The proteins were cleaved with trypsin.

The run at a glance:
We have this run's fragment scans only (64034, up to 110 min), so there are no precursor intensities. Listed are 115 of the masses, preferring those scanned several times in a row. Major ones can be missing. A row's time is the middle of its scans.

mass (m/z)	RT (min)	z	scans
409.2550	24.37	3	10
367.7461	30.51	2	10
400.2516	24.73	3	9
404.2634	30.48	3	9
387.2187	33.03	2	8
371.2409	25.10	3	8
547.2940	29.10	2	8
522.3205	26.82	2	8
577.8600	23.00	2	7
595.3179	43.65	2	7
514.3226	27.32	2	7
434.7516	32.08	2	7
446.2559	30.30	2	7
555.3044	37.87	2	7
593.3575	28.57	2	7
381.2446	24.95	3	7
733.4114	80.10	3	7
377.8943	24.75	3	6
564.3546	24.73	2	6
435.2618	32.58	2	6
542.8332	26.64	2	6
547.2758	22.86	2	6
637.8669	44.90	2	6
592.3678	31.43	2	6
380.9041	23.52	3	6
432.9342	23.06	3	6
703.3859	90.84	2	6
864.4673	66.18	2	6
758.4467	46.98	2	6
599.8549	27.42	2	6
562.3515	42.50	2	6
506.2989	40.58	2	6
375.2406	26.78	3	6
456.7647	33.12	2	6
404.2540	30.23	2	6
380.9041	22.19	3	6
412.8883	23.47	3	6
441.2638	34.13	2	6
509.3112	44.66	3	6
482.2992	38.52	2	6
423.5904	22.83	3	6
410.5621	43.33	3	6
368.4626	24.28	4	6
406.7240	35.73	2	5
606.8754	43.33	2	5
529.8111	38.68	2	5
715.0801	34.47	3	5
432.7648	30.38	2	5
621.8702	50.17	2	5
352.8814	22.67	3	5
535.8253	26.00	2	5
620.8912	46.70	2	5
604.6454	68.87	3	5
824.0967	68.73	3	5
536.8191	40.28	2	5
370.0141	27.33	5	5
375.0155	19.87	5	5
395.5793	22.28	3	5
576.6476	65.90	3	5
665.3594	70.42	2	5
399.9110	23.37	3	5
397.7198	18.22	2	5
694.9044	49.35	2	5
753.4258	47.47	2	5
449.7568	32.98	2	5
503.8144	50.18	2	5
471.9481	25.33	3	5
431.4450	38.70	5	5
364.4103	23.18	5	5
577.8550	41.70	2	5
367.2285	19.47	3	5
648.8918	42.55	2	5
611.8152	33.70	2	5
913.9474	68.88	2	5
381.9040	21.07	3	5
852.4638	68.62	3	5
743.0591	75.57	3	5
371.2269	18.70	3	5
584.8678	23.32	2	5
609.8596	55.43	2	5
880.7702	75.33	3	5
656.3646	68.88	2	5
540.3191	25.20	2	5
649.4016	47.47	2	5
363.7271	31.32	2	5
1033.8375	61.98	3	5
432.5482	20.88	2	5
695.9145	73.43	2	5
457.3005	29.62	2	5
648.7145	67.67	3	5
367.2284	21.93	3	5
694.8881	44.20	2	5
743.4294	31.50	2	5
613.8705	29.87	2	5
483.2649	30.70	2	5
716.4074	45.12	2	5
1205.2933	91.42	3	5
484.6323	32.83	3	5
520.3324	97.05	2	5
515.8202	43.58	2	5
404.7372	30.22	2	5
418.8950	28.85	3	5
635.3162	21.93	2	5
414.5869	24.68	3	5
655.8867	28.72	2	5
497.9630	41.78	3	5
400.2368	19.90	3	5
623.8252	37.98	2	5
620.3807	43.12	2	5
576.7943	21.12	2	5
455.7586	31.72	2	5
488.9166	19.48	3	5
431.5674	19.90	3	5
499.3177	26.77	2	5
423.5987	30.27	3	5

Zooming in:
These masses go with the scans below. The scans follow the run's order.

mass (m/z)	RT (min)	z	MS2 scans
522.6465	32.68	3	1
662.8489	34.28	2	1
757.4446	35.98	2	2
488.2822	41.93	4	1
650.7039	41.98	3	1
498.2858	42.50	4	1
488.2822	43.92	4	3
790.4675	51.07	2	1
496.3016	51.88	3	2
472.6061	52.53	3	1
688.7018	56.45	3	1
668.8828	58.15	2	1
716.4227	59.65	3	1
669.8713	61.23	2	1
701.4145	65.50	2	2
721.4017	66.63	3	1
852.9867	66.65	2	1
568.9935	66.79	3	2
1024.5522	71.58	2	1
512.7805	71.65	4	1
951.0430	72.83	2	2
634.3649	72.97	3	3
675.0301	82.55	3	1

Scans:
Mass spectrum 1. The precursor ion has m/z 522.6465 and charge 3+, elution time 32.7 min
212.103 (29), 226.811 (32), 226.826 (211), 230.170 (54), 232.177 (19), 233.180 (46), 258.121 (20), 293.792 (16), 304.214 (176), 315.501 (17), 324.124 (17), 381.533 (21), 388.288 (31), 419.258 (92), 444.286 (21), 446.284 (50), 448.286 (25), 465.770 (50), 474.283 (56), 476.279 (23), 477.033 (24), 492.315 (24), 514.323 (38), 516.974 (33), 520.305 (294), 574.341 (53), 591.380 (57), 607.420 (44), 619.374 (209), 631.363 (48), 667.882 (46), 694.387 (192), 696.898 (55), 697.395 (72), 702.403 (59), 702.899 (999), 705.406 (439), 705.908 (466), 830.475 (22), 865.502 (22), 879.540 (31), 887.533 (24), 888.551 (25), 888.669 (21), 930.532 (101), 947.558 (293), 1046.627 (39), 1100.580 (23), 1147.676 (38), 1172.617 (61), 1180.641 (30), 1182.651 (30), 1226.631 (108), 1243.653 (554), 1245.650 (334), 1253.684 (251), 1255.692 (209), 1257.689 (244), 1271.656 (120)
Candidate peptides:
1) [TMTpro]-NTVPNEK[TMTpro]R (prob. 0.99)
Peak assignments: y2++ at 304.21, b1 at 419.26, y5-NH3++ at 465.77, y5++ at 474.28, a2 at 492.32, parent-NH3+++ at 516.97, b2 at 520.31, y7++ at 574.34, a3 at 591.38, y2 at 607.42, b3 at 619.37, b5 at 830.48, y5-NH3 at 930.53, y5 at 947.56, y6 at 1046.63, y7 at 1147.68

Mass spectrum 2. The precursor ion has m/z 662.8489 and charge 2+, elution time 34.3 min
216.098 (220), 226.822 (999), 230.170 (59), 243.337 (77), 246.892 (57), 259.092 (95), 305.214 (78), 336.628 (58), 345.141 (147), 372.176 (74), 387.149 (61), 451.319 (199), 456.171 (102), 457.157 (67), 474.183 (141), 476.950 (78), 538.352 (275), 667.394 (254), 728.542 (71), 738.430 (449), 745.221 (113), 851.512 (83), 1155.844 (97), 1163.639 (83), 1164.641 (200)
Candidate peptides:
1) SQEEIAESK[TMTpro] (prob. 0.99)
Peak assignments: b2 at 216.10, internal EE at 259.09, tag ion at 305.21, b3 at 345.14, internal EEI at 372.18, internal QEE at 387.15, y1 at 451.32, b4-H2O at 456.17, b4-NH3 at 457.16, b4 at 474.18, y2 at 538.35, y3 at 667.39, y4 at 738.43, y5 at 851.51

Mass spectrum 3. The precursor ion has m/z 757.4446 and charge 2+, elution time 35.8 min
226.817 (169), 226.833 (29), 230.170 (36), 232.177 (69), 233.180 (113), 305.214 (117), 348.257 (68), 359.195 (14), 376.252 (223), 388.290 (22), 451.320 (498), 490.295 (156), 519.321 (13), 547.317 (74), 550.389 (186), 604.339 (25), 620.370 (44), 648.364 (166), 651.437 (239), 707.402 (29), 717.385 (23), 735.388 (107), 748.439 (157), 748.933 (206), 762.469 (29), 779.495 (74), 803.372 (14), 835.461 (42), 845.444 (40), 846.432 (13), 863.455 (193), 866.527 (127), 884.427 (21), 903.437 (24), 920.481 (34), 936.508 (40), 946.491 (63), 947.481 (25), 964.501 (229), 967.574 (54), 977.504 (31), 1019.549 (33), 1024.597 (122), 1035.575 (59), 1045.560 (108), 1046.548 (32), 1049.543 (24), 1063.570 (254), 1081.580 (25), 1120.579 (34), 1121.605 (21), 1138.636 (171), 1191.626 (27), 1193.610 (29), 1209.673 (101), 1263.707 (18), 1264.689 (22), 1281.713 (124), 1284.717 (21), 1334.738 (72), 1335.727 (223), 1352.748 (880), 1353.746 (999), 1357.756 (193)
Candidate peptides:
1) [TMTpro]-ANGTSQTVK[TMTpro] (prob. 0.99)
Peak assignments: tag ion at 305.21, a1 at 348.26, b1 at 376.25, y1 at 451.32, b2 at 490.30, a3 at 519.32, b3 at 547.32, y2 at 550.39, a4 at 620.37, b4 at 648.36, y3 at 651.44, b5-H2O at 717.39, parent-H2O++ at 748.44, parent-NH3++ at 748.93, y4-NH3 at 762.47, y4 at 779.50, a6 at 835.46, b6-H2O at 845.44, b6-NH3 at 846.43, b6 at 863.46, y5 at 866.53, a7 at 936.51, b7-H2O at 946.49, b7-NH3 at 947.48, b7 at 964.50, y6 at 967.57, y7 at 1024.60, a8 at 1035.58, b8-H2O at 1045.56, b8-NH3 at 1046.55, b8 at 1063.57, y8-NH3 at 1121.61, y8 at 1138.64

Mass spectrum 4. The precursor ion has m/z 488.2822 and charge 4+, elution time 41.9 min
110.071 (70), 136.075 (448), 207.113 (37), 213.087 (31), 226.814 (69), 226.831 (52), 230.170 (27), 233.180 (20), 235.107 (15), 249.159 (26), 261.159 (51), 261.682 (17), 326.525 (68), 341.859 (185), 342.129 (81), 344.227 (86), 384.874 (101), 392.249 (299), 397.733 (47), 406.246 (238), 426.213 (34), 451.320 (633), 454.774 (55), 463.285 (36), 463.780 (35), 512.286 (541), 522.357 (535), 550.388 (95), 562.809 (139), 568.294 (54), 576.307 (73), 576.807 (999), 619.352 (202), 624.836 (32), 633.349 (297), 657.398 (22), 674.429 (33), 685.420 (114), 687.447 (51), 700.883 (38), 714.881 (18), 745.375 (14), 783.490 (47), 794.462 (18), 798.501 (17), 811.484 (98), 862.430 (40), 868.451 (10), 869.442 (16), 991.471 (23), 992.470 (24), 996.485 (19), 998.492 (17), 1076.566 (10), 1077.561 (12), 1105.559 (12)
Candidate peptides:
1) [TMTpro]-RVNHPN[Deamidated]ELYAK[TMTpro] (prob. 0.99)
Peak assignments: imm H at 110.07, imm Y at 136.08, internal YA-CO at 207.11, internal PN[Deamidated] at 213.09, internal YA at 235.11, y2++ at 261.68, b6+++ at 341.86, internal PN[Deamidated]E at 342.13, b7+++ at 384.87, b4-NH3++ at 397.73, b4++ at 406.25, y1 at 451.32, b5++ at 454.77, b6++ at 512.29, y2 at 522.36, b7-NH3++ at 568.29, b7++ at 576.81, b8-NH3++ at 624.84, b8++ at 633.35, b3-NH3 at 657.40, b3 at 674.43, y3 at 685.42, b9++ at 714.88, a4 at 783.49, b4-NH3 at 794.46, y4 at 798.50, b4 at 811.48

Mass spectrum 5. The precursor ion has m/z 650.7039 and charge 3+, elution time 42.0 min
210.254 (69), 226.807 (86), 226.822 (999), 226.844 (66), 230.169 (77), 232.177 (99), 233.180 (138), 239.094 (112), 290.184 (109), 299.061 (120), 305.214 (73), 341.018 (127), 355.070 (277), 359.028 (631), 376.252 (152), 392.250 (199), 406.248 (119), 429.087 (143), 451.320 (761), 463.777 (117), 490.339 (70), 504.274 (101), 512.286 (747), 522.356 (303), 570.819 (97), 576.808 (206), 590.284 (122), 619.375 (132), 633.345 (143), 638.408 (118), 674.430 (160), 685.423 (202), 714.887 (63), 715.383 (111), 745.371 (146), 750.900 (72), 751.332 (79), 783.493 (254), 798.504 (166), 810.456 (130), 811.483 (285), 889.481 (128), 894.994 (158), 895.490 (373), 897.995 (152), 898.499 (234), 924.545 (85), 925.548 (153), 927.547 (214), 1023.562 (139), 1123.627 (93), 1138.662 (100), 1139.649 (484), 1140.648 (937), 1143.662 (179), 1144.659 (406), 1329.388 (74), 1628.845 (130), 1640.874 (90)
The same neutral mass as scan 4, in a different charge state and at about the same time. Recurring here: scan 4's b6++, b7++, b8++, b9++, y1, y2, y3 and y4.
Candidate peptides:
1) [TMTpro]-RVNHPN[Deamidated]ELYAK[TMTpro] (prob. 0.99)
Peak assignments: tag ion at 305.21, b4++ at 406.25, y1 at 451.32, b6++ at 512.29, y2 at 522.36, b7++ at 576.81, b8++ at 633.35, b3 at 674.43, y3 at 685.42, b9++ at 714.89, a4 at 783.49, y4 at 798.50, b4 at 811.48, y5 at 927.55, b6 at 1023.56, y7 at 1139.65

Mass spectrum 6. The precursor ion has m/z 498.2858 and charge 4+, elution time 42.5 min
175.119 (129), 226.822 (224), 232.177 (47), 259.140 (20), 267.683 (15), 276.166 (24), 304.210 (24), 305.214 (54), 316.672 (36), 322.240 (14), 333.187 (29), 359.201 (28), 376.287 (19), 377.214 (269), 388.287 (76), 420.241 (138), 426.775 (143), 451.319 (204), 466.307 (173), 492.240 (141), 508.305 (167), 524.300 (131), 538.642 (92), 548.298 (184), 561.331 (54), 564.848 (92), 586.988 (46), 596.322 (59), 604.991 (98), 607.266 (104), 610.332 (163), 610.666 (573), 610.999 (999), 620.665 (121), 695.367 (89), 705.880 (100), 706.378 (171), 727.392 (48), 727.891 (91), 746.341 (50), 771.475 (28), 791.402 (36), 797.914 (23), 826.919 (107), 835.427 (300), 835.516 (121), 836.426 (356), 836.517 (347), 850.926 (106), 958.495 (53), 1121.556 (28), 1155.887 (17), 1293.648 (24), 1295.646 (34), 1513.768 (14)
Candidate peptides:
1) [TMTpro]-DK[TMTpro]YIVRDDTTR (prob. 0.99)
Peak assignments: y1 at 175.12, y2-NH3 at 259.14, y2 at 276.17, tag ion at 305.21, y3-H2O at 359.20, y3 at 377.21, b1 at 420.24, b2++ at 426.78, y4 at 492.24, b3++ at 508.31, y10+++ at 524.30, b8+++ at 538.64, b4++ at 564.85, y5 at 607.27, y6-NH3 at 746.34, b2-NH3 at 835.52, y8-NH3 at 958.50, y9-NH3 at 1121.56

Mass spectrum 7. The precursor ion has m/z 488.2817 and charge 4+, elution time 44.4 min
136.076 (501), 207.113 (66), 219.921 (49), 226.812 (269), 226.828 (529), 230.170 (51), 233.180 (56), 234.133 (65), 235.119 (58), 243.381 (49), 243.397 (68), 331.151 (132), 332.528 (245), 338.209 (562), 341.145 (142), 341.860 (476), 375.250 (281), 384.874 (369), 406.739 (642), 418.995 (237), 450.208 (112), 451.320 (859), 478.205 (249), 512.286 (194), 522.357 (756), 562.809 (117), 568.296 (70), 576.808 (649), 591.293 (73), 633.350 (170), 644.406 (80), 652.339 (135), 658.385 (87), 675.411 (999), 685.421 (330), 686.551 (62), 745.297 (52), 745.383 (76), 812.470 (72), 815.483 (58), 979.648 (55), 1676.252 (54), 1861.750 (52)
The same precursor as scan 4, but 2 min later. A modification may sit on another residue here, which would move the fragments between the two sites. The peaks in common include that scan's b6++, b6+++, b7++, b7+++, b8++, y1, y2 and y3.
Candidate peptides:
1) [TMTpro]-RVN[Deamidated]HPNELYAK[TMTpro] (prob. 0.98)
Peak assignments: imm Y at 136.08, internal HP at 235.12, b3++ at 338.21, internal PNE at 341.15, b6+++ at 341.86, b7+++ at 384.87, b4++ at 406.74, y1 at 451.32, internal HPNE at 478.21, b6++ at 512.29, y2 at 522.36, b7-NH3++ at 568.30, b7++ at 576.81, b8++ at 633.35, b3-NH3 at 658.39, b3 at 675.41, y3 at 685.42, b4 at 812.47

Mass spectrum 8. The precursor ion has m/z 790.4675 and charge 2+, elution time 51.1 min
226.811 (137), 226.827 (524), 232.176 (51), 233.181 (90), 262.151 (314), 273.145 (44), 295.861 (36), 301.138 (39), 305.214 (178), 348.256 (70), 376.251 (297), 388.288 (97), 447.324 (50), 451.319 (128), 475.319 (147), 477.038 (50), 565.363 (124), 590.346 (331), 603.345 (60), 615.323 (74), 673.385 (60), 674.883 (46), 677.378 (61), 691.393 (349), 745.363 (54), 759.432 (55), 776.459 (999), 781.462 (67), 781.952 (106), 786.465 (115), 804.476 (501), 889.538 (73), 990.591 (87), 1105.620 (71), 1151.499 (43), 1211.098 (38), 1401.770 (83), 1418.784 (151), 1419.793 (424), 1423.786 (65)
Candidate peptides:
1) [TMTpro]-AVDTLPNNK[TMTpro] (prob. 0.99)
Peak assignments: tag ion at 305.21, a1 at 348.26, b1 at 376.25, a2 at 447.32, y1 at 451.32, b2 at 475.32, y2 at 565.36, b3 at 590.35, b4-H2O at 673.39, b4 at 691.39, y4-NH3 at 759.43, y4 at 776.46, parent-H2O++ at 781.46, parent-NH3++ at 781.95, b5-H2O at 786.47, b5 at 804.48, y5 at 889.54, y6 at 990.59, y7 at 1105.62

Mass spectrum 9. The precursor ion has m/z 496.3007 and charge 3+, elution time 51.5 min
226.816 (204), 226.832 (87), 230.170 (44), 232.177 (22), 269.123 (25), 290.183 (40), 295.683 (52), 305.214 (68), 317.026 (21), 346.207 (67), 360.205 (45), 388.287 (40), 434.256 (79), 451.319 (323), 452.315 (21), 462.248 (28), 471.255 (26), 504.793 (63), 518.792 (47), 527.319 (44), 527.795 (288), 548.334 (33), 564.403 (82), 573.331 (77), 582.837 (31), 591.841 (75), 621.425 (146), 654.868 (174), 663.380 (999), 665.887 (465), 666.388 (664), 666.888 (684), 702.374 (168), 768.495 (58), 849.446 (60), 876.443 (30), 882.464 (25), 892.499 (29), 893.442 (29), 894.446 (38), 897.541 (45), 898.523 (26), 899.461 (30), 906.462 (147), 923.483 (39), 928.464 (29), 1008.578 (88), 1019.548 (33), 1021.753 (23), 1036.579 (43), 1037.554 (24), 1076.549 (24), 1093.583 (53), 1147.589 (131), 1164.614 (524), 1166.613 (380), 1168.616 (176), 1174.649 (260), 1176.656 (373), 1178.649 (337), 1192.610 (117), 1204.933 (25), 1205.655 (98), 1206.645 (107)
Candidate peptides:
1) [TMTpro]-EREFGIK[TMTpro] (prob. 0.99)
Peak assignments: b2++ at 295.68, tag ion at 305.21, b3++ at 360.21, b1 at 434.26, y1 at 451.32, b5++ at 462.25, b6++ at 518.79, y6++ at 527.32, y2 at 564.40, b2-NH3 at 573.33, y3 at 621.43, b3-NH3 at 702.37, y4 at 768.50, b4-NH3 at 849.45, y5 at 897.54, b5-NH3 at 906.46, b5 at 923.48, a6 at 1008.58, b6-NH3 at 1019.55, b6 at 1036.58

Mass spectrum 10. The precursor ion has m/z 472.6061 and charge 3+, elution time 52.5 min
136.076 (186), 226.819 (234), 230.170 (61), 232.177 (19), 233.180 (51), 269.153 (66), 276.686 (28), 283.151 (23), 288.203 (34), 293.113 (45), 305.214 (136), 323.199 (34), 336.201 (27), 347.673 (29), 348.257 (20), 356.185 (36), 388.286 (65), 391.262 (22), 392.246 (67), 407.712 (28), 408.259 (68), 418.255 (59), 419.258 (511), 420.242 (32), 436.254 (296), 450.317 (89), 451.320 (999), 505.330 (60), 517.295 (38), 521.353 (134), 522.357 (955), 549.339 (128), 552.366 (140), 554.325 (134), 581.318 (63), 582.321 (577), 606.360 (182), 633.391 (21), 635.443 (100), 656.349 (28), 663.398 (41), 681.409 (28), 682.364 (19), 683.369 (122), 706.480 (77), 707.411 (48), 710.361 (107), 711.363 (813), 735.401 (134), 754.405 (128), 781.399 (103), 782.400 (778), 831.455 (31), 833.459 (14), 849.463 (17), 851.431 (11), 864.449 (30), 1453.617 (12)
Candidate peptides:
1) [TMTpro]-MIGEETK[TMTpro] (prob. 0.99)
Peak assignments: y2++ at 276.69, tag ion at 305.21, a1 at 408.26, b1 at 436.25, y1 at 451.32, b2 at 549.34, y2 at 552.37, b3 at 606.36, y3-H2O at 663.40, y3 at 681.41, a4 at 707.41, b4 at 735.40, y5-H2O at 849.46, b5 at 864.45

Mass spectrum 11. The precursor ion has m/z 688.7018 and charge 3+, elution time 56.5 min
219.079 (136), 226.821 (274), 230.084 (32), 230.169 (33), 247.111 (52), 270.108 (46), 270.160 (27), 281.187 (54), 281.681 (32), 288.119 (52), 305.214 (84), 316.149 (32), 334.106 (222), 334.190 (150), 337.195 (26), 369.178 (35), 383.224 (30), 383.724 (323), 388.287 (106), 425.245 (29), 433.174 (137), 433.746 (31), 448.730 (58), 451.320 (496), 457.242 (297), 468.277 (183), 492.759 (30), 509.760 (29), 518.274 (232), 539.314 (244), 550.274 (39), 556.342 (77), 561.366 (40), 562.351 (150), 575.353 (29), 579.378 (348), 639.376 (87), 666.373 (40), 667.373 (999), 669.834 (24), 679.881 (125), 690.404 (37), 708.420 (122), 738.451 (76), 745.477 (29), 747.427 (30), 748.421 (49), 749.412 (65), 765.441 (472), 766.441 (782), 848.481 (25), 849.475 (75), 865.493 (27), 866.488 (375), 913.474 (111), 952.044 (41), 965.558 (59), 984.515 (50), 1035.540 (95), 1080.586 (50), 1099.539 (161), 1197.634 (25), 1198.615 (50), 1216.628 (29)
Candidate peptides:
1) [TMTpro]-YAQVM[Oxidation]ADVTGEQK[TMTpro] (prob. 0.99)
Peak assignments: internal M[Oxidation]A at 219.08, internal VM[Oxidation] at 247.11, internal TGE-H2O at 270.11, y2-NH3++ at 281.68, internal TGE at 288.12, tag ion at 305.21, internal DVT at 316.15, internal M[Oxidation]AD at 334.11, y4++ at 383.22, internal VM[Oxidation]AD at 433.17, y5++ at 433.75, y1 at 451.32, b1 at 468.28, b2 at 539.31, y2-H2O at 561.37, y2-NH3 at 562.35, y2 at 579.38, a3 at 639.38, b3 at 667.37, y3-H2O at 690.40, y3 at 708.42, a4 at 738.45, y4-H2O at 747.43, b4-NH3 at 749.41, y4 at 765.44, b4 at 766.44, y5-H2O at 848.48, b5-CH4SO at 849.48, y5 at 866.49, b5 at 913.47, y6 at 965.56, b6 at 984.52, b7-CH4SO at 1035.54, y7 at 1080.59, b7 at 1099.54, b8 at 1198.62

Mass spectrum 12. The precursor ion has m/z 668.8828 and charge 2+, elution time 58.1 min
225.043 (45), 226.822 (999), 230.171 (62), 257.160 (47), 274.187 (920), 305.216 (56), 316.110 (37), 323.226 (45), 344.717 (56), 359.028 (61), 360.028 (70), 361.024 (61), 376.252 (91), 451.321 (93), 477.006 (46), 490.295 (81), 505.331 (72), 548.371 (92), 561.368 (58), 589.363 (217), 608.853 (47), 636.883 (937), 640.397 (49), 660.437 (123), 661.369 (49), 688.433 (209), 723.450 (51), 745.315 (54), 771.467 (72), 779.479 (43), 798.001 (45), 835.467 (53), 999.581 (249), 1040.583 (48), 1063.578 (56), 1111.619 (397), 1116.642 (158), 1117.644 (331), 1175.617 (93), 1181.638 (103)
Candidate peptides:
1) [TMTpro]-ANVVM[Oxidation]IDVR (prob. 0.99)
Peak assignments: y2-NH3 at 257.16, y2 at 274.19, tag ion at 305.22, b1 at 376.25, b2 at 490.30, a3 at 561.37, b3 at 589.36, parent-CH4SO++ at 636.88, a4 at 660.44, b4 at 688.43, b5-CH4SO at 771.47, b5 at 835.47, b7-CH4SO at 999.58, b7 at 1063.58

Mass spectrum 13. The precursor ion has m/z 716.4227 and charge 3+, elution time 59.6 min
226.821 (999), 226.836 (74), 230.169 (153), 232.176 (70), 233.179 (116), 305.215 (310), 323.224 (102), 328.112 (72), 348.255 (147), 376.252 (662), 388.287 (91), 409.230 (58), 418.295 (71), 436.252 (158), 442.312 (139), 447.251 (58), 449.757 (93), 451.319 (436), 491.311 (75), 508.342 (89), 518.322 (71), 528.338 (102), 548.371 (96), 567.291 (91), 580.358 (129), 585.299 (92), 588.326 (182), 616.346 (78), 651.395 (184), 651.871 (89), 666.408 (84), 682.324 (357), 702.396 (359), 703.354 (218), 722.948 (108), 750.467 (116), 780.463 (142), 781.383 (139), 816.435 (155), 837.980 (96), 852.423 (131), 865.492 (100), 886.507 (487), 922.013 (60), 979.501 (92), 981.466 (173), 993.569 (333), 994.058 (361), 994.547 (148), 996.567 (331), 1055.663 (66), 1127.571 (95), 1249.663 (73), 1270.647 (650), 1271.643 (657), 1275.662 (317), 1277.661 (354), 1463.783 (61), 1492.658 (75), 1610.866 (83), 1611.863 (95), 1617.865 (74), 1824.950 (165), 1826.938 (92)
Candidate peptides:
1) [TMTpro]-APN[Deamidated]DIYIGDK[TMTpro]K[TMTpro] (prob. 0.99)
Peak assignments: tag ion at 305.22, internal PN[Deamidated]D at 328.11, a1 at 348.26, b1 at 376.25, y2++ at 442.31, y1 at 451.32, y3-NH3++ at 491.31, y4++ at 528.34, b3 at 588.33, y6++ at 666.41, b4 at 703.35, y7++ at 722.95, y8++ at 780.46, b5 at 816.44, y9++ at 837.98, y10++ at 886.51, b6 at 979.50, y4 at 1055.66

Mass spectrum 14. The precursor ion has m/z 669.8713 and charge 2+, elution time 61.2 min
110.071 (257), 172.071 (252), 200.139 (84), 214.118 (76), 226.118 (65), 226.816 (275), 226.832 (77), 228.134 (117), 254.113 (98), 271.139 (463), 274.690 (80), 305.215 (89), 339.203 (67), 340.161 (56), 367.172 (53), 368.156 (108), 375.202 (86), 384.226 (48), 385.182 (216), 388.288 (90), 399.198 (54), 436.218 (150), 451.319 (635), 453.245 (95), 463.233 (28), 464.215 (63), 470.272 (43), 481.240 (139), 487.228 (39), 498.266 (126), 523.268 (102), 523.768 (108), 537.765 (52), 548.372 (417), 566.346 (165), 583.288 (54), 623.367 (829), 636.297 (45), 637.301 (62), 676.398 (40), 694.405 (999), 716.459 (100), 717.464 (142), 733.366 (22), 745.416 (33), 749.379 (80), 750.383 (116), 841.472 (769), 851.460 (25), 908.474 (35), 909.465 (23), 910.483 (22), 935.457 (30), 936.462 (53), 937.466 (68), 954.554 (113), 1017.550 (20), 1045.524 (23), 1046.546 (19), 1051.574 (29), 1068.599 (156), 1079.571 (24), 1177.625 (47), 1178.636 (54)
Candidate peptides:
1) NGVNLFAGDK[TMTpro] (prob. 0.99)
Peak assignments: b2 at 172.07, internal NL-CO at 200.14, internal VN at 214.12, internal NL at 228.13, b3-NH3 at 254.11, b3 at 271.14, tag ion at 305.22, b4-H2O at 367.17, b4-NH3 at 368.16, internal NLF at 375.20, internal GVNL at 384.23, b4 at 385.18, y1 at 451.32, a5 at 470.27, b5-NH3 at 481.24, b5 at 498.27, y2 at 566.35, y3 at 623.37, y4-H2O at 676.40, y4 at 694.41, y5 at 841.47, y6 at 954.55, y7-NH3 at 1051.57, y7 at 1068.60

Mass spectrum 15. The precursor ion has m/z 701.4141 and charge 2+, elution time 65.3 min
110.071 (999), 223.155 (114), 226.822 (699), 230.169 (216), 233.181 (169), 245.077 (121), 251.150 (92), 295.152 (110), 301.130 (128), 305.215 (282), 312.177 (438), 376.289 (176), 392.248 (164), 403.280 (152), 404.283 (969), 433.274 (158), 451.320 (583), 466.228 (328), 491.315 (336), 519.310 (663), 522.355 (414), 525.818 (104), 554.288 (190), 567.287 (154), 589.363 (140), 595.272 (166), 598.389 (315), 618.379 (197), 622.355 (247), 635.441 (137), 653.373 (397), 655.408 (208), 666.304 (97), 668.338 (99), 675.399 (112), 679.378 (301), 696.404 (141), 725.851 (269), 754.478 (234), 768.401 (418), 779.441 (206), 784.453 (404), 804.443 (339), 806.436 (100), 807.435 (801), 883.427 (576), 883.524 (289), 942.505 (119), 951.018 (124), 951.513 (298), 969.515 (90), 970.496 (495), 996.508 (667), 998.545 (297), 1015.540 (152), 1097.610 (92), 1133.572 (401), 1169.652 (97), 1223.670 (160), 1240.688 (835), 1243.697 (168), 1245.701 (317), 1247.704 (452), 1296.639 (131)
Candidate peptides:
1) [TMTpro]-VDVGEFK[TMTpro] (prob. 0.99)
Peak assignments: tag ion at 305.22, a1 at 376.29, b1 at 404.28, y1 at 451.32, a2 at 491.32, b2 at 519.31, y2 at 598.39, b3 at 618.38, b4 at 675.40, y4 at 784.45, b5 at 804.44, y5 at 883.52, b6 at 951.51, y6 at 998.55

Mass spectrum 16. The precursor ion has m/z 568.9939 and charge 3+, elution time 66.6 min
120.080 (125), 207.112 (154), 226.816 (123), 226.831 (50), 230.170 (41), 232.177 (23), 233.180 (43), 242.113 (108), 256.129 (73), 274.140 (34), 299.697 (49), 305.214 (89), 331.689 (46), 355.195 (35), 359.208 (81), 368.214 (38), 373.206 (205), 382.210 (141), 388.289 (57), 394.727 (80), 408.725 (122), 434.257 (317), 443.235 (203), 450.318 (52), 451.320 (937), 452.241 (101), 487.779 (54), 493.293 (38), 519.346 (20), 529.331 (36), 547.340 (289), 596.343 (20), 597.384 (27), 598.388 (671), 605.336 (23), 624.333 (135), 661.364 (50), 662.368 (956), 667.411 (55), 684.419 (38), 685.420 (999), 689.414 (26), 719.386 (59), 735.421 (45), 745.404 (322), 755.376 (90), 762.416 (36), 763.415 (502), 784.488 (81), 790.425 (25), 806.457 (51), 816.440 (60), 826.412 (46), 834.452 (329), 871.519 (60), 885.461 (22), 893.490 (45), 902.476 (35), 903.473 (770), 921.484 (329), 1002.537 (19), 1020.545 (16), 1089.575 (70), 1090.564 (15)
Candidate peptides:
1) [TMTpro]-ELDTASVSFK[TMTpro] (prob. 0.99)
Peak assignments: imm F at 120.08, internal SVS-H2O at 256.13, internal SVS at 274.14, y2++ at 299.70, tag ion at 305.21, b1 at 434.26, y1 at 451.32, a2 at 519.35, b2-H2O at 529.33, b2 at 547.34, y2 at 598.39, b3 at 662.37, y3-H2O at 667.41, y3 at 685.42, a4 at 735.42, b4-H2O at 745.40, b4 at 763.42, y4 at 784.49, a5 at 806.46, b5-H2O at 816.44, b5 at 834.45, y5 at 871.52, a6 at 893.49, b6-H2O at 903.47, b6 at 921.48, b7-H2O at 1002.54, b7 at 1020.55, b8-H2O at 1089.58

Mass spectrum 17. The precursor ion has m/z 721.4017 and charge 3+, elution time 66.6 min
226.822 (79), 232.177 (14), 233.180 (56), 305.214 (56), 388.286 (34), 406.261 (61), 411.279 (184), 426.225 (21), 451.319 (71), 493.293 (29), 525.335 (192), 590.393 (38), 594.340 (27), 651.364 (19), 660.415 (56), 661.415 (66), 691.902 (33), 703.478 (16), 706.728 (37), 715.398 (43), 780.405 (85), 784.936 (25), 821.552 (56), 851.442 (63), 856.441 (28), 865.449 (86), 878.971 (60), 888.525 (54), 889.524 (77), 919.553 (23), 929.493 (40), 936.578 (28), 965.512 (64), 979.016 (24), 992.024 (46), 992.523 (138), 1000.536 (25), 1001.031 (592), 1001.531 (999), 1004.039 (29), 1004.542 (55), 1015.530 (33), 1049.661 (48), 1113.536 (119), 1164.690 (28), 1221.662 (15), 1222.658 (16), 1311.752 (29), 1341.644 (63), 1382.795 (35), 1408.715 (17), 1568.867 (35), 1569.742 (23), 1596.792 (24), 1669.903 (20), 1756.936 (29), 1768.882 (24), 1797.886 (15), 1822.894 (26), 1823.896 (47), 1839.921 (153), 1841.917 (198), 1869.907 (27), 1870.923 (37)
Candidate peptides:
1) [TMTpro]-TSTGEAFDLDTLRK[TMTpro] (prob. 0.99)
Peak assignments: tag ion at 305.21, b1 at 406.26, y4++ at 411.28, y1 at 451.32, b2 at 493.29, y6++ at 525.34, y2-NH3 at 590.39, b3 at 594.34, b4 at 651.36, y9++ at 691.90, y3-NH3 at 703.48, parent-H2O+++ at 715.40, b5 at 780.41, y11++ at 784.94, y4 at 821.55, b6 at 851.44, b13++ at 856.44, y13++ at 878.97, y5-NH3 at 919.55, y5 at 936.58, y6 at 1049.66, b8 at 1113.54, y7 at 1164.69, y8 at 1311.75, b10 at 1341.64, y9 at 1382.80, y11 at 1568.87, y12 at 1669.90, y13 at 1756.94

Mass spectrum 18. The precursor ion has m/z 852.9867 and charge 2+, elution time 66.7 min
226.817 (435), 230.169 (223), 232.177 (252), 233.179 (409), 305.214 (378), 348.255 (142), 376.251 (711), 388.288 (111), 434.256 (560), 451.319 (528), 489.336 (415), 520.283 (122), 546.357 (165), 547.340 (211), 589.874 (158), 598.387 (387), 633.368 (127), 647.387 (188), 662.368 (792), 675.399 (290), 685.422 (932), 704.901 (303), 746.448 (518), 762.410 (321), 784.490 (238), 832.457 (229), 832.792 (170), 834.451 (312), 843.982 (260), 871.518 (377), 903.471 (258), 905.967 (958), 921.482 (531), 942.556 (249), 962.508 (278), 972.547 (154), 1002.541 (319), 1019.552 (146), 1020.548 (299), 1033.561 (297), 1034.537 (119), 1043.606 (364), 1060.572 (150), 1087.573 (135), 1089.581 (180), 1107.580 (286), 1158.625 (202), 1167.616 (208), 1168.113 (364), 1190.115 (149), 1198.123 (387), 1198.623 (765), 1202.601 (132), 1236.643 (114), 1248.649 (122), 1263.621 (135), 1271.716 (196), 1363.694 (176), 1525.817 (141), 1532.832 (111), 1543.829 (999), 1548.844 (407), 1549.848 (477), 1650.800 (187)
Same neutral mass as scan 16, in a different charge state and at about the same time. The peaks in common include scan 16's b5, b6, b7, y1, y2, y3, y4 and y5.
Candidate peptides:
1) [TMTpro]-ELDTASVSFK[TMTpro] (prob. 0.99)
Peak assignments: tag ion at 305.21, b1 at 434.26, y1 at 451.32, b2 at 547.34, y2 at 598.39, b3 at 662.37, y3 at 685.42, y4 at 784.49, b5 at 834.45, parent-H2O++ at 843.98, y5 at 871.52, b6-H2O at 903.47, b6 at 921.48, y6 at 942.56, b7-H2O at 1002.54, b7 at 1020.55, y7 at 1043.61, b8-H2O at 1089.58, b8 at 1107.58, y8 at 1158.63, b9-H2O at 1236.64, y9 at 1271.72

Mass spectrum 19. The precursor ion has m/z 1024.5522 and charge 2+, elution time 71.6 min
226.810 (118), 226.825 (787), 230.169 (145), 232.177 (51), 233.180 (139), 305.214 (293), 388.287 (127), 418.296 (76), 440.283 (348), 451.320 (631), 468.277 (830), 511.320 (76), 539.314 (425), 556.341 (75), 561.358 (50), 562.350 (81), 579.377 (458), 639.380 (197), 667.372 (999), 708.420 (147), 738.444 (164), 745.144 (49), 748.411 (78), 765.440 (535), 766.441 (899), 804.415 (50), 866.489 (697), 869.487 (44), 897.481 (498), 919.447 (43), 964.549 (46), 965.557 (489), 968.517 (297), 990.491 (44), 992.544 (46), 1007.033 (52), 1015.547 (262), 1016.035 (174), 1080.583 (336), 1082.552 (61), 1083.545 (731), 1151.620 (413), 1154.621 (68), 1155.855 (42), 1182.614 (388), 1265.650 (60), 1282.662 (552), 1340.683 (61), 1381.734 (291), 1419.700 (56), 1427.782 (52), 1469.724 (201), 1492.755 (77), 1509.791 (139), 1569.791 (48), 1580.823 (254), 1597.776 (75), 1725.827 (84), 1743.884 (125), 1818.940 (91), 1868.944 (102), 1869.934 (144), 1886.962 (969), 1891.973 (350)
Relative to scan 11, the neutral mass is about 15.99 Da lighter. Shared peaks include scan 11's b4, y1, y2, y3, y4, y5, y6 and y7. Shifted by that mass: that scan's b5 to 897.48, b6 to 968.52, b7 to 1083.55, b8 to 1182.61.
Candidate peptides:
1) [TMTpro]-YAQVMADVTGEQK[TMTpro] (prob. 0.99)
Peak assignments: tag ion at 305.21, a1 at 440.28, y1 at 451.32, b1 at 468.28, a2 at 511.32, b2 at 539.31, y2-NH3 at 562.35, y2 at 579.38, a3 at 639.38, b3 at 667.37, y3 at 708.42, a4 at 738.44, y4-NH3 at 748.41, y4 at 765.44, b4 at 766.44, y5 at 866.49, a5 at 869.49, b5 at 897.48, y6 at 965.56, b6 at 968.52, parent-H2O++ at 1015.55, parent-NH3++ at 1016.04, y7 at 1080.58, b7 at 1083.55, y8 at 1151.62, a8 at 1154.62, b8 at 1182.61, b9-H2O at 1265.65, y9 at 1282.66, b10 at 1340.68, y10 at 1381.73, b11 at 1469.72, y11-NH3 at 1492.76, y11 at 1509.79, a12 at 1569.79, y12 at 1580.82, b12 at 1597.78

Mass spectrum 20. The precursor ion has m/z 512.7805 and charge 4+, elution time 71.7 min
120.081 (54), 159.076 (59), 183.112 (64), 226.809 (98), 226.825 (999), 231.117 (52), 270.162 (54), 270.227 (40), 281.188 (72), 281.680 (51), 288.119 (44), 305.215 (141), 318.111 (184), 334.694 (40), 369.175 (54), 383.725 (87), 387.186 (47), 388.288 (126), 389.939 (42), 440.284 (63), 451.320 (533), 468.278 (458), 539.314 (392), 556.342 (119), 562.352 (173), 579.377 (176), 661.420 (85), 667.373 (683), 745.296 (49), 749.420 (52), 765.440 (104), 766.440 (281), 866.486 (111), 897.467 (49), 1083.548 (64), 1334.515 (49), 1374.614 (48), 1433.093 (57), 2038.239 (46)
Same neutral mass as scan 19, at another charge and at about the same time. The peaks in common include that scan's b2, b3, b4, b7, y1, y2, y4 and y5.
Candidate peptides:
1) [TMTpro]-YAQVMADVTGEQK[TMTpro] (prob. 0.99)
Peak assignments: internal TG at 159.08, internal VM at 231.12, y2-NH3++ at 281.68, internal TGE at 288.12, tag ion at 305.22, internal MAD at 318.11, internal ADVT at 387.19, a1 at 440.28, y1 at 451.32, b1 at 468.28, b2 at 539.31, y2-NH3 at 562.35, y2 at 579.38, b3 at 667.37, b4-NH3 at 749.42, y4 at 765.44, b4 at 766.44, y5 at 866.49, b7 at 1083.55

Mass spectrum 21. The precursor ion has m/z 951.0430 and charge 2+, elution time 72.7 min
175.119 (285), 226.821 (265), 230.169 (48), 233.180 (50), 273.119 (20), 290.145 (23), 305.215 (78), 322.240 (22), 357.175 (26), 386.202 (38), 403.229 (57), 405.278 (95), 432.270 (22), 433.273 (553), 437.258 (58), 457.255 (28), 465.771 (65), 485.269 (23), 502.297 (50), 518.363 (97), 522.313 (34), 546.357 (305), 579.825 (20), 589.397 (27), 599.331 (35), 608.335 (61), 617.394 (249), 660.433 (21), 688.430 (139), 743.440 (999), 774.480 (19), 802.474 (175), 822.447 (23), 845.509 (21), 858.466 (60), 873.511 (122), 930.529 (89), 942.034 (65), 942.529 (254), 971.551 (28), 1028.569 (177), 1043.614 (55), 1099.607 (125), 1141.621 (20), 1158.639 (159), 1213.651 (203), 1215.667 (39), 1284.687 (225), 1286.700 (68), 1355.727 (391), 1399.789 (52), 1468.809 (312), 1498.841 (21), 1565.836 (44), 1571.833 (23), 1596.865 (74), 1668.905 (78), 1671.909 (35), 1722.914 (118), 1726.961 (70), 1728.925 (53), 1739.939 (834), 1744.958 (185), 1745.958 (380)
Candidate peptides:
1) [TMTpro]-QIAANAGLDGAIVLDR (prob. 0.99)
Peak assignments: y1 at 175.12, y2-NH3 at 273.12, y2 at 290.15, tag ion at 305.22, internal AGLD at 357.18, y3-NH3 at 386.20, y3 at 403.23, a1 at 405.28, b1 at 433.27, y4-NH3 at 485.27, y4 at 502.30, a2 at 518.36, b2 at 546.36, a3 at 589.40, b3 at 617.39, a4 at 660.43, b4 at 688.43, y7 at 743.44, a5 at 774.48, b5 at 802.47, a6 at 845.51, y8 at 858.47, b6 at 873.51, b7 at 930.53, parent-H2O++ at 942.03, parent-NH3++ at 942.53, y9 at 971.55, y10 at 1028.57, b8 at 1043.61, y11 at 1099.61, b9-NH3 at 1141.62, b9 at 1158.64, y12 at 1213.65, b10 at 1215.67, y13 at 1284.69, b11 at 1286.70, y14 at 1355.73, b12 at 1399.79, y15 at 1468.81, b13 at 1498.84, b15 at 1726.96

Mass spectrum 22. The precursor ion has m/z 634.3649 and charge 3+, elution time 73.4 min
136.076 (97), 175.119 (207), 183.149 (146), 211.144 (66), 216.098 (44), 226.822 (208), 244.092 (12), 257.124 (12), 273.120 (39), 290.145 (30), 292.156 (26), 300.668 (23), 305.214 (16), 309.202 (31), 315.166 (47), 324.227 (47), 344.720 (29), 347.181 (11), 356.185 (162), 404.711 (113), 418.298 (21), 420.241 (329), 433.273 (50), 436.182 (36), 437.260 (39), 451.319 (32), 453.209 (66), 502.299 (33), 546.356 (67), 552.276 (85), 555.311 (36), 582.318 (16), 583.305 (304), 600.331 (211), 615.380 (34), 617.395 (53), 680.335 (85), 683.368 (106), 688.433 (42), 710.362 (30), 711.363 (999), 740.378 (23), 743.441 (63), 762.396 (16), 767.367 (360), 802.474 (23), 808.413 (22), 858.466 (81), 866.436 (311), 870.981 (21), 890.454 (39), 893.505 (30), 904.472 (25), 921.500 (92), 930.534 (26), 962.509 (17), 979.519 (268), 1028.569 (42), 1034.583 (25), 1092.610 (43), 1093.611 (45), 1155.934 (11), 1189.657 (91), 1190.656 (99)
Same neutral mass as scan 21, at another charge. The peaks in common include scan 21's b5, b7, y1, y2, y4, y7, y8 and y10.
Candidate peptides:
1) [TMTpro]-QIAANAGLDGAIVLDR (prob. 0.90)
Peak assignments: y1 at 175.12, y2-NH3 at 273.12, y2 at 290.15, tag ion at 305.21, b1 at 433.27, y4 at 502.30, b2 at 546.36, y5 at 615.38, b3 at 617.40, b4 at 688.43, y7 at 743.44, b5 at 802.47, y8 at 858.47, b7 at 930.53, y10 at 1028.57
Probable second peptide in the scan: [TMTpro]-DYQPLLVSQVYDR [z=3] - y3 at 453.21, y4 at 552.28, b2 at 583.31, y5 at 680.34, b3 at 711.36, y6 at 767.37, b4 at 808.41, y7 at 866.44, b5 at 921.50, y8 at 979.52, b6 at 1034.58, y9 at 1092.61, y10 at 1189.66

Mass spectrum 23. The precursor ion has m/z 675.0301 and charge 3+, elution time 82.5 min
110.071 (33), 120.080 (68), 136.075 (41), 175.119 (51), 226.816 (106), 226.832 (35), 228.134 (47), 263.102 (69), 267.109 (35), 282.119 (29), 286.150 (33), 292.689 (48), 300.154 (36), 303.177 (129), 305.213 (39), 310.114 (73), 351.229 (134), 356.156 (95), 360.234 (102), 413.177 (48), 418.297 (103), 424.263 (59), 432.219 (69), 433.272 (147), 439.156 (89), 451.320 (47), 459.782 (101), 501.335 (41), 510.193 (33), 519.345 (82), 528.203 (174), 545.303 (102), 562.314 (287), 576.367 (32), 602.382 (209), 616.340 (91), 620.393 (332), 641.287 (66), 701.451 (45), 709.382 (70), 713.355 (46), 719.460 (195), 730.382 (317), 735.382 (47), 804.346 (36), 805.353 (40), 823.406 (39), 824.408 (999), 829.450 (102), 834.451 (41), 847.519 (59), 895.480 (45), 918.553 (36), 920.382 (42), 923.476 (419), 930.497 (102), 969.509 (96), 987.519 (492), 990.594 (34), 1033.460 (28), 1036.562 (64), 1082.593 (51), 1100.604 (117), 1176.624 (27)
Candidate peptides:
1) [TMTpro]-QEFDVIGTVNALEQR (prob. 0.99)
Peak assignments: imm F at 120.08, y1 at 175.12, internal FD at 263.10, y2-NH3 at 286.15, y2 at 303.18, tag ion at 305.21, y3 at 432.22, b1 at 433.27, y4 at 545.30, b2 at 562.31, y5 at 616.34, b3 at 709.38, y6-NH3 at 713.36, y6 at 730.38, b4 at 824.41, y7 at 829.45, a5 at 895.48, b5 at 923.48, y8 at 930.50, y9-H2O at 969.51, y9 at 987.52, b6 at 1036.56, y10-H2O at 1082.59, y10 at 1100.60, b8-H2O at 1176.62

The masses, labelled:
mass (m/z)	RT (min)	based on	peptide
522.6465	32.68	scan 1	[TMTpro]-NTVPNEK[TMTpro]R
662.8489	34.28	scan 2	SQEEIAESK[TMTpro]
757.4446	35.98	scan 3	[TMTpro]-ANGTSQTVK[TMTpro]
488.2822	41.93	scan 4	[TMTpro]-RVNHPN[Deamidated]ELYAK[TMTpro]
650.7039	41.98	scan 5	[TMTpro]-RVNHPN[Deamidated]ELYAK[TMTpro]
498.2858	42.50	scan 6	[TMTpro]-DK[TMTpro]YIVRDDTTR
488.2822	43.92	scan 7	[TMTpro]-RVN[Deamidated]HPNELYAK[TMTpro]
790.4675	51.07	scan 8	[TMTpro]-AVDTLPNNK[TMTpro]
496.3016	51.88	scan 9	[TMTpro]-EREFGIK[TMTpro]
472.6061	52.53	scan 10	[TMTpro]-MIGEETK[TMTpro]
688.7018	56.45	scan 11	[TMTpro]-YAQVM[Oxidation]ADVTGEQK[TMTpro]
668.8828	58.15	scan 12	[TMTpro]-ANVVM[Oxidation]IDVR
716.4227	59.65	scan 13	[TMTpro]-APN[Deamidated]DIYIGDK[TMTpro]K[TMTpro]
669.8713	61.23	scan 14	NGVNLFAGDK[TMTpro]
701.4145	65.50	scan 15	[TMTpro]-VDVGEFK[TMTpro]
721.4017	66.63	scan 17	[TMTpro]-TSTGEAFDLDTLRK[TMTpro]
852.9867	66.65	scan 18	[TMTpro]-ELDTASVSFK[TMTpro]
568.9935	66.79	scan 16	[TMTpro]-ELDTASVSFK[TMTpro]
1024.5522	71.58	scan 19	[TMTpro]-YAQVMADVTGEQK[TMTpro]
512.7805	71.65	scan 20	[TMTpro]-YAQVMADVTGEQK[TMTpro]
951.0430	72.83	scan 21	[TMTpro]-QIAANAGLDGAIVLDR
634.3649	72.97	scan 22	[TMTpro]-QIAANAGLDGAIVLDR
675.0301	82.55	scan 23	[TMTpro]-QEFDVIGTVNALEQR